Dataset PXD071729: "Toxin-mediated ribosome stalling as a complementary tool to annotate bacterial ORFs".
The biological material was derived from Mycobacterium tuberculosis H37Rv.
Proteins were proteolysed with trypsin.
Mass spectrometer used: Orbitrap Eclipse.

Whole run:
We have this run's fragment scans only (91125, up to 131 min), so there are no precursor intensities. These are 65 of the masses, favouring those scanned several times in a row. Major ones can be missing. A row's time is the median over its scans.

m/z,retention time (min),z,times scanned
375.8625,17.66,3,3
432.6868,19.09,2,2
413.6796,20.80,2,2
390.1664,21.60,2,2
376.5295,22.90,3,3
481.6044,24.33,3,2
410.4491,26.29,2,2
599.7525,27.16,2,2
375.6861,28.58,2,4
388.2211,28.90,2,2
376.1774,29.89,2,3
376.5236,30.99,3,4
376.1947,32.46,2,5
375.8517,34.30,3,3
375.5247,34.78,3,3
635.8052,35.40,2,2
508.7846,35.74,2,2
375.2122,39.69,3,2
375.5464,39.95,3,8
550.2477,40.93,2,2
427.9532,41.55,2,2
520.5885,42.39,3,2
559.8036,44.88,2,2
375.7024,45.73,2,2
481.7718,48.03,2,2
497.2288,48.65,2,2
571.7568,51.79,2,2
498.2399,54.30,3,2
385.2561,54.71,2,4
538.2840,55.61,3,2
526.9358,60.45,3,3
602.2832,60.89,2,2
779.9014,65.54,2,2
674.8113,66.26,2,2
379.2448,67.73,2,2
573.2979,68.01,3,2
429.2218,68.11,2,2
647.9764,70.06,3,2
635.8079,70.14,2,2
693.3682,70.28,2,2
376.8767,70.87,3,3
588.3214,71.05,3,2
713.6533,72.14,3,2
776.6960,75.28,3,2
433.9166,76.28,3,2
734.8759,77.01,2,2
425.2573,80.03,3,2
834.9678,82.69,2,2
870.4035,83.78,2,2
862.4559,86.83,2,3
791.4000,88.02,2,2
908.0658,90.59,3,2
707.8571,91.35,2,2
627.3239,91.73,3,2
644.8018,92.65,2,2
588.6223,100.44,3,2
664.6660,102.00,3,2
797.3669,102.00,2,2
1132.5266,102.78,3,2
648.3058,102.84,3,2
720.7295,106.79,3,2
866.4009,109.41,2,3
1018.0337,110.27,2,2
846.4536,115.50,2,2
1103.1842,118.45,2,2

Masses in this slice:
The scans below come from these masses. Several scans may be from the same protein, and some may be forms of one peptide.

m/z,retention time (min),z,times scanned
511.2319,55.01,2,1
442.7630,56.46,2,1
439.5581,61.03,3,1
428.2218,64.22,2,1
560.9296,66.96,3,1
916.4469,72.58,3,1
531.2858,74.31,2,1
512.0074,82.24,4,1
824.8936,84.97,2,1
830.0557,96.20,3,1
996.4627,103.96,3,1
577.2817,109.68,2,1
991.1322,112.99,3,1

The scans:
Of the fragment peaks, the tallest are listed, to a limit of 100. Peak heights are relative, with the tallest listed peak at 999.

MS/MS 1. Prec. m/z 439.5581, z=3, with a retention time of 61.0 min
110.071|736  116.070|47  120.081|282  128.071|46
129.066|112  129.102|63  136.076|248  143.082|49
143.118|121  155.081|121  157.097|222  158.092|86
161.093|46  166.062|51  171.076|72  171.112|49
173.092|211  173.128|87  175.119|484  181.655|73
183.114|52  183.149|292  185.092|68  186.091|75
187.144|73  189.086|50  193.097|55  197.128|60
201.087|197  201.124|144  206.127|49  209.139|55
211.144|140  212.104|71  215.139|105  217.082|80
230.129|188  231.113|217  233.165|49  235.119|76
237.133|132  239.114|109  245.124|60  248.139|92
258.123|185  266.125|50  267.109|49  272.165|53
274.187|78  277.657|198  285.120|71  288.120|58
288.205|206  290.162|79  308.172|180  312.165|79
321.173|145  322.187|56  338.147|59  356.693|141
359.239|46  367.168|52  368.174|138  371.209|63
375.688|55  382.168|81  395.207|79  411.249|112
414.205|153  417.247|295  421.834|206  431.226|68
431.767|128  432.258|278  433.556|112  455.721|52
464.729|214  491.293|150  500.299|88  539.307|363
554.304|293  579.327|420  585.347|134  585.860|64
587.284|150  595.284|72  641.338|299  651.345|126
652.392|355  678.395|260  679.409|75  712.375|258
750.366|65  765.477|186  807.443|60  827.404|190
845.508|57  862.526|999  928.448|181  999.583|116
Matches: {"QFITDASHELR": "high"}
Interpreted peaks: immonium H (110.071) | immonium F (120.081) | y1-NH3 (158.092) | y1 (175.119) | a2 (248.139) | b2-H2O (258.123) | y4++ (277.657) | internal-TDA (288.120) | y2 (288.205) | y5-H2O++ (312.165) | y5++ (321.173) | y6++ (356.693) | b3-H2O (371.209) | y7++ (414.205) | y3 (417.247) | precursor-H2O+++ (433.556) | y8-H2O++ (455.721) | y8++ (464.729) | y4 (554.304) | b5-H2O (587.284) | y5 (641.338) | y6 (712.375) | y7 (827.404) | y8 (928.448)

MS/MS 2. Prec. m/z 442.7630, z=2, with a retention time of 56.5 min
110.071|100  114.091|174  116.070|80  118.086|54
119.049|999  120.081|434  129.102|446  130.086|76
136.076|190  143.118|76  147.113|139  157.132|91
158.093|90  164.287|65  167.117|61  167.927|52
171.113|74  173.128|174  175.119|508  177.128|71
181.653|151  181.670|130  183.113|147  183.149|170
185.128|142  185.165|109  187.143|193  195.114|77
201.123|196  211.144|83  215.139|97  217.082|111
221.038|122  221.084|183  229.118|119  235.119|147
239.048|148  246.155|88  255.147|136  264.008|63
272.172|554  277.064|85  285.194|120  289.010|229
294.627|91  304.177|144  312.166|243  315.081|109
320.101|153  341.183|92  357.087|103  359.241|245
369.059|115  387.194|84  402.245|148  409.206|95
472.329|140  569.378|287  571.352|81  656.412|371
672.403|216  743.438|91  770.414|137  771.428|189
Matches: {"LDSPIIAR": "high"}
Interpreted peaks: y1-NH3 (158.093) | y1 (175.119) | a2 (201.123) | b2 (229.118) | y2 (246.155) | y5++ (285.194) | y3 (359.241) | y4 (472.329) | y5 (569.378) | y6 (656.412) | y7 (771.428)

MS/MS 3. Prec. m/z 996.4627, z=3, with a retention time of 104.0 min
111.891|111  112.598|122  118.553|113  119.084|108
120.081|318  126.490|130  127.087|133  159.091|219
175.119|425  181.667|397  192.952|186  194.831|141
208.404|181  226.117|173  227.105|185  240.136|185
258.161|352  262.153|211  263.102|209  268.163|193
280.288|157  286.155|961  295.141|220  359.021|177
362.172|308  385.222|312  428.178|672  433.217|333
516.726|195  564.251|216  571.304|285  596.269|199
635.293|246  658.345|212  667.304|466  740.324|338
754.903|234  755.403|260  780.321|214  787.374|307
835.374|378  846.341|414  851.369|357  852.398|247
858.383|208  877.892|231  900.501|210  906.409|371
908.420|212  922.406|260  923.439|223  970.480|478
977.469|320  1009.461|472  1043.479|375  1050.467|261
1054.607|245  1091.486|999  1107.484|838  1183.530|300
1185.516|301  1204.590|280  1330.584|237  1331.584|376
Matches: {"VWVWSPTNPGASDPAAM[Oxidation]IGQAAEAMGNSR": "high"}
Interpreted peaks: immonium W (159.091) | y1 (175.119) | internal-PGA (226.117) | internal-PAA (240.136) | a2 (258.161) | y2 (262.153) | b2 (286.155) | b3 (385.222) | internal-PGASD (428.178) | y4 (433.217) | y5 (564.251) | b4 (571.304) | y6 (635.293) | b5 (658.345) | y13-H2O++ (667.304) | y8 (835.374) | y9 (906.409) | b8 (970.480) | y21++ (1009.461) | y11 (1091.486) | y12 (1204.590)

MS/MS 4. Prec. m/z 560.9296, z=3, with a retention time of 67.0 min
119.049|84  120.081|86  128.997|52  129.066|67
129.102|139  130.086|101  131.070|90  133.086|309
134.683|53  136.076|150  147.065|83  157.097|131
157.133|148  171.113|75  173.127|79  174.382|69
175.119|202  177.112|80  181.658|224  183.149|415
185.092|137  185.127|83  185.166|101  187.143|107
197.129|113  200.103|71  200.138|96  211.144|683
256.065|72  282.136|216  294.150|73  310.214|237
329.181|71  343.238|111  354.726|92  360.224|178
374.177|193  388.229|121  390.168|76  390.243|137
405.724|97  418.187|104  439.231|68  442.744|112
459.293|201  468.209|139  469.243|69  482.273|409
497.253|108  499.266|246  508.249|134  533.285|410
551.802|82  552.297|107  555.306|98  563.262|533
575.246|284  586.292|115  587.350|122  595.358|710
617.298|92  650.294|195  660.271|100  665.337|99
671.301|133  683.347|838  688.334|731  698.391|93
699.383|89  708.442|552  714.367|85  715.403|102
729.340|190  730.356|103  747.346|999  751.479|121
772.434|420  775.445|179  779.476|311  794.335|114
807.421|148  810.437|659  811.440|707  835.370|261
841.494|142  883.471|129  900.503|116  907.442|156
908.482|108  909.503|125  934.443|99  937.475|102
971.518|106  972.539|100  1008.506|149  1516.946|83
Matches: {"APYENLM[Oxidation]VPSPSM[Oxidation]GR": "high"}
Interpreted peaks: immonium Y (136.076) | y1 (175.119) | y5++ (282.136) | y7++ (374.177) | internal-PYE (390.168) | y5-CH4SO (499.266) | y5 (563.262) | b5 (575.246) | y6-CH4SO (586.292) | internal-PYENL (617.298) | y6 (650.294) | b6-NH3 (671.301) | y7-CH4SO (683.347) | b6 (688.334) | y7-H2O (729.340) | y7 (747.346) | b7 (835.370) | b8 (934.443)
Probably co-isolated: LRPDILAQGQQVAAAK (3+, m/z 560.32): y4 (360.224) | y5 (459.293) | b4 (482.273) | y6 (587.350) | b5 (595.358) | b6 (708.442) | y8 (772.434) | b7 (779.476)

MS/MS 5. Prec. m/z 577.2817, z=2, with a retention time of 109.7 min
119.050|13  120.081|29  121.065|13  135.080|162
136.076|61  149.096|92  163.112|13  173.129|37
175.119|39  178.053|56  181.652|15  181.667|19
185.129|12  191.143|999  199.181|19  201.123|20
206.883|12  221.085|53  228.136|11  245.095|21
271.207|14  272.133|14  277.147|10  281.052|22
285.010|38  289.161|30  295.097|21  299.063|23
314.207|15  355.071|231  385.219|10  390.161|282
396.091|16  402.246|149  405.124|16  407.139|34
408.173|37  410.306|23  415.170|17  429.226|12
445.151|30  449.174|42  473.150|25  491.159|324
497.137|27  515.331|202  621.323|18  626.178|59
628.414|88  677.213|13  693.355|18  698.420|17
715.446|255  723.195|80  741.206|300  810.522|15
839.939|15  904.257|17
Matches: none found

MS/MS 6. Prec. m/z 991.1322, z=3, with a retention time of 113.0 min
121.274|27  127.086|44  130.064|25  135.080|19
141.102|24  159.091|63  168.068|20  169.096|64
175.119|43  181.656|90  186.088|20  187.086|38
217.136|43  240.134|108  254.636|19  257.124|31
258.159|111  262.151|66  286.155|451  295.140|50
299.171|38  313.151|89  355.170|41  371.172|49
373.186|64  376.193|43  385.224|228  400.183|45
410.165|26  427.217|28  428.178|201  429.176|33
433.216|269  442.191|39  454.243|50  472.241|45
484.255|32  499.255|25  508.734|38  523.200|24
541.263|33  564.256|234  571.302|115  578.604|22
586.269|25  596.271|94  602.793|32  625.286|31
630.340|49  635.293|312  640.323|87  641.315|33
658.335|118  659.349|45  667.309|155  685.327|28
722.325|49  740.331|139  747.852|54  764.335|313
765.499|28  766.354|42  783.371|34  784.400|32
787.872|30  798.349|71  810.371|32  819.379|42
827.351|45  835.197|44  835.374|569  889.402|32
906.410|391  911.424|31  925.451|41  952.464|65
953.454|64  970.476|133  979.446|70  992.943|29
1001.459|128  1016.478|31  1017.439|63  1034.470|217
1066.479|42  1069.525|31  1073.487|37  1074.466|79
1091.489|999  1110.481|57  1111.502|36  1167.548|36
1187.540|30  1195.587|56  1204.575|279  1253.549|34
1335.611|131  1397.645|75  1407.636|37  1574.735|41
Relative to scan 3, this peptide measures about 15.99 Da lighter. Recurring here: that scan's y2, y4, y5, y6, y8, y9, y11 and y12. Shifted by that mass, divided by the ion's charge: that scan's y21++ to 1001.459.
Matches: {"VWVWSPTNPGASDPAAMIGQAAEAMGNSR": "high"}
Interpreted peaks: internal-PA-CO (141.102) | immonium W (159.091) | internal-PA (169.096) | y1 (175.119) | internal-GQ (186.088) | internal-PAA (240.134) | internal-GQA (257.124) | a2 (258.159) | y2 (262.151) | b2 (286.155) | internal-PTN-H2O (295.140) | internal-IGQ (299.171) | internal-PTN (313.151) | internal-WSP (371.172) | internal-VWS (373.186) | y3 (376.193) | b3 (385.224) | internal-SPTN (400.183) | internal-PGASD (428.178) | y4 (433.216) | y10-H2O++ (508.734) | y5 (564.256) | b4 (571.302) | y12++ (602.793) | a5 (630.340) | y6 (635.293) | b5-H2O (640.323) | b5 (658.335) | y7 (764.335) | y16++ (787.872) | y8 (835.374) | y9 (906.410) | b8-H2O (952.464) | b8-NH3 (953.454) | b8 (970.476) | y21-NH3++ (992.943) | y21++ (1001.459) | y10-NH3 (1017.439) | y10 (1034.470) | y11-H2O (1073.487) | y11-NH3 (1074.466) | y11 (1091.489) | y12-NH3 (1187.540) | b11 (1195.587) | y12 (1204.575) | y13 (1335.611) | b13 (1397.645) | y16 (1574.735)

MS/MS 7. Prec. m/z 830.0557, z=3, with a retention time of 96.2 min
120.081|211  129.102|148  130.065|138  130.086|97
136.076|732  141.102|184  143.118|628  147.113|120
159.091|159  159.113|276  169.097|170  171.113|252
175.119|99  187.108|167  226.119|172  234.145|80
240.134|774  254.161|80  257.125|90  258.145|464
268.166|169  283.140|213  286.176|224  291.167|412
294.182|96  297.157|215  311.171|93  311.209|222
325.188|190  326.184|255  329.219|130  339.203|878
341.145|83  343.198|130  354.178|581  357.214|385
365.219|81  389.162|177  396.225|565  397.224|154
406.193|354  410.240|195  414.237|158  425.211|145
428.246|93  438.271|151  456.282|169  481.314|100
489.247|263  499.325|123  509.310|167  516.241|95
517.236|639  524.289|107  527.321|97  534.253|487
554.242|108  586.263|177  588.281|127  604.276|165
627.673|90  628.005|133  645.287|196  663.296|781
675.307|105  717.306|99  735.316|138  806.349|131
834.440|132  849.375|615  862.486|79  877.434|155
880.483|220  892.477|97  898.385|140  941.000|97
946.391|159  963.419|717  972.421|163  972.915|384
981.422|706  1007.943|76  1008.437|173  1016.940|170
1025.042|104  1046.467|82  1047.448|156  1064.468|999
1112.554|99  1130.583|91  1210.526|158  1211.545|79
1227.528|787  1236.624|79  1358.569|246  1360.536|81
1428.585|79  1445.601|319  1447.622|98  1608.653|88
Matches: {"GISVVAPAGGAYSMYTNWEQDGSK": "high"}
Interpreted peaks: y1-H2O (129.102) | y1-NH3 (130.086) | immonium Y (136.076) | internal-AP-CO (141.102) | a2 (143.118) | y1 (147.113) | immonium W (159.091) | internal-SV-CO (159.113) | internal-AP (169.097) | b2 (171.113) | internal-SV (187.108) | internal-PAG (226.119) | y2 (234.145) | b3-H2O (240.134) | internal-AGGA (257.125) | b3 (258.145) | internal-VAP (268.166) | internal-PAGG (283.140) | internal-SVV (286.176) | y3 (291.167) | internal-APAG (297.157) | a4 (329.219) | b4-H2O (339.203) | internal-PAGGA (354.178) | b4 (357.214) | y4 (406.193) | b5-H2O (438.271) | b5 (456.282) | a6 (499.325) | b6-H2O (509.310) | y5-H2O (516.241) | b6 (527.321) | y5 (534.253) | y6-H2O (645.287) | y6 (663.296) | y7 (849.375) | b11-H2O (862.486) | b11 (880.483) | y8-NH3 (946.391) | y8 (963.419) | y18-H2O++ (972.421) | y18-NH3++ (972.915) | y18++ (981.422) | y19-H2O++ (1007.943) | y19-H2O++ isotope (1008.437) | y19++ (1016.940) | y9-NH3 (1047.448) | y9 (1064.468) | b13 (1130.583) | y10 (1227.528) | y11 (1358.569) | y12-NH3 (1428.585) | y12 (1445.601) | y13 (1608.653)

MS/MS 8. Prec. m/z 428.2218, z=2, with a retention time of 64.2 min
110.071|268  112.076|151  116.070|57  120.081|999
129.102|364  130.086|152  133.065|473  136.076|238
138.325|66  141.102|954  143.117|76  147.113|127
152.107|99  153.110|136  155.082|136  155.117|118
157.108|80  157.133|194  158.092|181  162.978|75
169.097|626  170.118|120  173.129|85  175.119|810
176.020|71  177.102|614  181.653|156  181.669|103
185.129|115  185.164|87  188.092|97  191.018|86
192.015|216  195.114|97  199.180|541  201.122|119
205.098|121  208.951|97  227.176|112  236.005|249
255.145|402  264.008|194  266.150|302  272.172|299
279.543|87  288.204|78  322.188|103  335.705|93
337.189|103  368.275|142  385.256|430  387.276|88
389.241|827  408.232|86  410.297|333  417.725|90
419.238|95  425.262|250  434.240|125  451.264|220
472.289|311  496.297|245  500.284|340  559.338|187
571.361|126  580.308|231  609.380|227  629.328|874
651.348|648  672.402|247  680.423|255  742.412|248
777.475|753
Matches: {"GFAELYR": "fairly high"}
Interpreted peaks: immonium F (120.081) | immonium Y (136.076) | y1-H2O (157.108) | y1-NH3 (158.092) | y1 (175.119) | a2 (177.102) | b2 (205.098) | y3-NH3 (434.240) | y3 (451.264) | y4 (580.308) | y5 (651.348)

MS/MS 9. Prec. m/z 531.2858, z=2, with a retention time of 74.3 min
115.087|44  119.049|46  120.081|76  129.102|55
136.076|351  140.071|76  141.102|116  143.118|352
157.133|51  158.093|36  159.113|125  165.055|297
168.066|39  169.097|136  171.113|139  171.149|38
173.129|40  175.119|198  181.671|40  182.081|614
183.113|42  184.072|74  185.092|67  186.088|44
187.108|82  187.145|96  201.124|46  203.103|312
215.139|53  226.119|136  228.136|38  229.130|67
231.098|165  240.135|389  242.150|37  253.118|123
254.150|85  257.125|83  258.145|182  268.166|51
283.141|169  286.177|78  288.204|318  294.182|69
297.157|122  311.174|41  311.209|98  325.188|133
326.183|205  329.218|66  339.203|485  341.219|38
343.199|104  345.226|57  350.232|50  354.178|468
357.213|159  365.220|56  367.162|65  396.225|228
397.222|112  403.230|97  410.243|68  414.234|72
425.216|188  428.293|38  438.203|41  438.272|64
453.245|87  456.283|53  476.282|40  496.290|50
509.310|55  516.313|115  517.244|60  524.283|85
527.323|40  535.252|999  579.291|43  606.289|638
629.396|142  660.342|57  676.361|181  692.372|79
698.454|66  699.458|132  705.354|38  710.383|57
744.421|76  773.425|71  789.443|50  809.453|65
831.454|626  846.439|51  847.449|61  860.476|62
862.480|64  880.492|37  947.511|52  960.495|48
Against scan 7, the neutral mass is about 1426.59 Da lighter. Recurring here: scan 7's b2, b3, b4, b5, b6 and b11.
Matches: {"GISVVAPAGGAY": "high"}
Interpreted peaks: immonium Y (136.076) | a2 (143.118) | b2 (171.113) | y1 (182.081) | internal-AGG (186.088) | internal-PAG (226.119) | b3-H2O (240.135) | y2 (253.118) | internal-AGGA (257.125) | b3 (258.145) | internal-VAP (268.166) | internal-PAGG (283.141) | internal-SVV (286.177) | internal-APAG (297.157) | a4 (329.218) | b4-H2O (339.203) | internal-PAGGA (354.178) | b4 (357.213) | y4 (367.162) | y5 (438.203) | b5-H2O (438.272) | b5 (456.283) | b6-H2O (509.310) | b6 (527.323) | y6 (535.252) | y7 (606.289) | y8 (705.354) | b10 (809.453) | b11-H2O (862.480) | b11 (880.492)

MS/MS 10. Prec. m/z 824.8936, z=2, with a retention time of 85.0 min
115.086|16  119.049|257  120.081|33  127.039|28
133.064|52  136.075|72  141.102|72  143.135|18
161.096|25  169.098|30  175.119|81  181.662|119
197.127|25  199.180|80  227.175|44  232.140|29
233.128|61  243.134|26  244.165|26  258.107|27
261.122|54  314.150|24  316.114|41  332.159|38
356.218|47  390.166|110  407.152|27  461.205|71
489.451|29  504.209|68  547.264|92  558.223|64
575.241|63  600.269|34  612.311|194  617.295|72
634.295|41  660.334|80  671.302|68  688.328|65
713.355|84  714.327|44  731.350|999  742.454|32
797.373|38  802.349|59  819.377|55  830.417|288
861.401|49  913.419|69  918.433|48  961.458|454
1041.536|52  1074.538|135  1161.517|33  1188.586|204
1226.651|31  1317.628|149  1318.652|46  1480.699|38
Relative to scan 4, this peptide measures about 31.99 Da lighter. The peaks in common include that scan's b5, b6 and y1.
Matches: {"APYENLMVPSPSMGR": "high"}
Interpreted peaks: immonium Y (136.075) | a2 (141.102) | b2 (169.098) | y1 (175.119) | internal-VP (197.127) | y2 (232.140) | internal-PY-CO (233.128) | internal-PY (261.122) | b3-H2O (314.150) | b3 (332.159) | internal-PYE (390.166) | internal-YEN (407.152) | b4 (461.205) | internal-PYEN (504.209) | y5 (547.264) | b5-NH3 (558.223) | b5 (575.241) | internal-PYENL (617.295) | y6 (634.295) | a6 (660.334) | b6-NH3 (671.302) | b6 (688.328) | y7-NH3 (714.327) | y7 (731.350) | b7-NH3 (802.349) | b7 (819.377) | y8 (830.417) | b8 (918.433) | y9 (961.458) | y10 (1074.538) | y11 (1188.586) | y12 (1317.628) | y13 (1480.699)

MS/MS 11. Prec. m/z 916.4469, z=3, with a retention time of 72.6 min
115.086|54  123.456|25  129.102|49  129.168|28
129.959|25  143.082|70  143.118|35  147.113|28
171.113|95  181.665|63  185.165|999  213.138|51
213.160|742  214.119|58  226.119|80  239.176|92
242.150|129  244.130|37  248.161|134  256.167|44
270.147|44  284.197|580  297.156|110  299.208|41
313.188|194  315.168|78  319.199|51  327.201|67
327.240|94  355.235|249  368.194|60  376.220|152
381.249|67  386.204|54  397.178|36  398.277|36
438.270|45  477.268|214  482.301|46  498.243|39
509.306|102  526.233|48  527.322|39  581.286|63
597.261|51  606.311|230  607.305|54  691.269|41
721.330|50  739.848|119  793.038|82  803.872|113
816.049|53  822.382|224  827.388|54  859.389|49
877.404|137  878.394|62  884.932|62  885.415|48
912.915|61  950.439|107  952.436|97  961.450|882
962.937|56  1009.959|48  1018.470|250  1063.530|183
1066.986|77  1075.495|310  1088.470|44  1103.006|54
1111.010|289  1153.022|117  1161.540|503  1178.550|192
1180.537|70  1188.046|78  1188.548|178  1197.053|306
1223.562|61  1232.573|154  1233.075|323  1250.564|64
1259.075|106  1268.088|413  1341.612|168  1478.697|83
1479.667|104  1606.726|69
Matches: {"IVAAATANNPAFGAHYDLQTDETGATK": "high"}
Interpreted peaks: internal-AA-CO (115.086) | y1-H2O (129.102) | internal-AA (143.082) | internal-VA-CO (143.118) | y1 (147.113) | internal-VA (171.113) | a2 (185.165) | b2 (213.160) | internal-AAA (214.119) | internal-AAT-H2O (226.119) | internal-LQ (242.150) | internal-AAT (244.130) | y2 (248.161) | b3 (284.197) | internal-VAAA (313.188) | internal-AAAT (315.168) | y3 (319.199) | a4 (327.240) | b4 (355.235) | y4 (376.220) | y5 (477.268) | b6-H2O (509.306) | b6 (527.322) | internal-PAFGAH (581.286) | y6 (606.311) | y7 (721.330) | y13++ (739.848) | y15++ (803.872) | y8 (822.382) | y16++ (877.404) | y17++ (912.915) | y9 (950.439) | y18-H2O++ (952.436) | y18++ (961.450) | y19-NH3++ (1009.959) | y19++ (1018.470) | y10 (1063.530) | y20-NH3++ (1066.986) | y20++ (1075.495) | y21++ (1111.010) | y22-NH3++ (1153.022) | y22++ (1161.540) | y11 (1178.550) | y23-H2O++ (1188.046) | y23-NH3++ (1188.548) | y23++ (1197.053) | y24-H2O++ (1223.562) | y24++ (1232.573) | y24++ isotope (1233.075) | y25-H2O++ (1259.075) | y25++ (1268.088) | y12 (1341.612) | y13 (1478.697) | y15 (1606.726)

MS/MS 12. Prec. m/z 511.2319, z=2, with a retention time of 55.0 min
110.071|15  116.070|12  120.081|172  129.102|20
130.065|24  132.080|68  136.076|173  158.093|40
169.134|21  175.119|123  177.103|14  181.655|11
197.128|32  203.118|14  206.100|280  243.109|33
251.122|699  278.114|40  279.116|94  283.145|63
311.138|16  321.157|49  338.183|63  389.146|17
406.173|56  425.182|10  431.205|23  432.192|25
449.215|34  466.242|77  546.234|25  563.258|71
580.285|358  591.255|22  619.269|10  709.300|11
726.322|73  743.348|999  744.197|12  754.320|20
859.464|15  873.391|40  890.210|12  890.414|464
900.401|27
Matches: {"MFYNQYR": "high"}
Interpreted peaks: immonium F (120.081) | immonium Y (136.076) | y1-NH3 (158.093) | y1 (175.119) | internal-NQ (243.109) | a2 (251.122) | internal-YN (278.114) | b2 (279.116) | internal-FY-CO (283.145) | internal-FY (311.138) | y2-NH3 (321.157) | y2 (338.183) | internal-YNQ (406.173) | internal-FYN (425.182) | y3-NH3 (449.215) | y3 (466.242) | y4-NH3 (563.258) | y4 (580.285) | y5-NH3 (726.322) | y5 (743.348) | y6-NH3 (873.391) | y6 (890.414)

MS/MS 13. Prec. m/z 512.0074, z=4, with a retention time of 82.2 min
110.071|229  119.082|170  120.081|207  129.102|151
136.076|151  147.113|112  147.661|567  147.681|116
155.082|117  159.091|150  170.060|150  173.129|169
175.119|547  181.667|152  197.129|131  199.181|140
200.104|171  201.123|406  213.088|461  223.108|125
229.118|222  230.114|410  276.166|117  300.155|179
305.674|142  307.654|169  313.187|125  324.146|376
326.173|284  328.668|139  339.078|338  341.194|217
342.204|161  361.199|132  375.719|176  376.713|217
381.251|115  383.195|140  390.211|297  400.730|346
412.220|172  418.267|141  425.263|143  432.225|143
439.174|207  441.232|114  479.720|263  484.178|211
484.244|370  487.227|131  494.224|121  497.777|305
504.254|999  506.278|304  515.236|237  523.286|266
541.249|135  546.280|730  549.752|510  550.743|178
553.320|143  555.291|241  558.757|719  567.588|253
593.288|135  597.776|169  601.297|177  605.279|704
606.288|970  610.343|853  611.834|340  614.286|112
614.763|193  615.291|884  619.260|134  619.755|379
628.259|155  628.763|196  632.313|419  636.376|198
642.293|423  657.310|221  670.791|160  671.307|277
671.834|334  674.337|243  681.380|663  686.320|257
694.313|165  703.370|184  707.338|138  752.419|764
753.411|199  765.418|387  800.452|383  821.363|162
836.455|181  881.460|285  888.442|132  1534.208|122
Matches: {"WHDPWVHASLLAQNNTR": "high"}
Interpreted peaks: immonium H (110.071) | immonium W (159.091) | y1 (175.119) | y2 (276.166) | y5-H2O++ (307.654) | b2 (324.146) | y3 (390.211) | b3 (439.174) | b7++ (479.720) | y4-NH3 (487.227) | y4 (504.254) | b8++ (515.236) | b9-H2O++ (549.752) | b9++ (558.757) | b10-H2O++ (606.288) | b10++ (615.291) | y5 (632.313) | b11++ (671.834) | y6-NH3 (686.320) | b6 (821.363)
Probably co-isolated: QALLDLEAAGQLHR (3+, m/z 512.28): b2 (200.104) | b3 (313.187) | y3 (425.263) | y4 (553.320) | y5 (610.343) | y6 (681.380) | y7 (752.419) | y8 (881.460)

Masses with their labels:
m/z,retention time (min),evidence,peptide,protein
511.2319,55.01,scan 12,MFYNQYR,mpt51
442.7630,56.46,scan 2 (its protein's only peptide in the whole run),LDSPIIAR,lysG (rests on one peptide)
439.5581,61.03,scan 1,QFITDASHELR,phoR
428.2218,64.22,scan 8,GFAELYR,phoR
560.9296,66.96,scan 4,APYENLM[Oxidation]VPSPSM[Oxidation]GR,mpt51
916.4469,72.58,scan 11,IVAAATANNPAFGAHYDLQTDETGATK,Conserved protein (O86358)
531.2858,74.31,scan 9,GISVVAPAGGAY,mpt51
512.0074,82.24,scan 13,WHDPWVHASLLAQNNTR,mpt51
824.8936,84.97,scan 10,APYENLMVPSPSMGR,mpt51
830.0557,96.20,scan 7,GISVVAPAGGAYSMYTNWEQDGSK,mpt51
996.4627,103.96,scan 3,VWVWSPTNPGASDPAAM[Oxidation]IGQAAEAMGNSR,mpt51
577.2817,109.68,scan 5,not assigned,-
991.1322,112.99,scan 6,VWVWSPTNPGASDPAAMIGQAAEAMGNSR,mpt51

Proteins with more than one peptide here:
- Scans 1 and 8: 2 peptides of histidine kinase (phoR, P71815). These scans cover residues 252-262 and 270-276 of its 485 residues.
- Scans 3, 4, 6, 7, 9, 10, 12 and 13: 6 peptides of MPT51/MPB51 antigen (mpt51, P9WQN7). These scans cover residues 34-48, 91-114 and 209-261 of its 299 residues.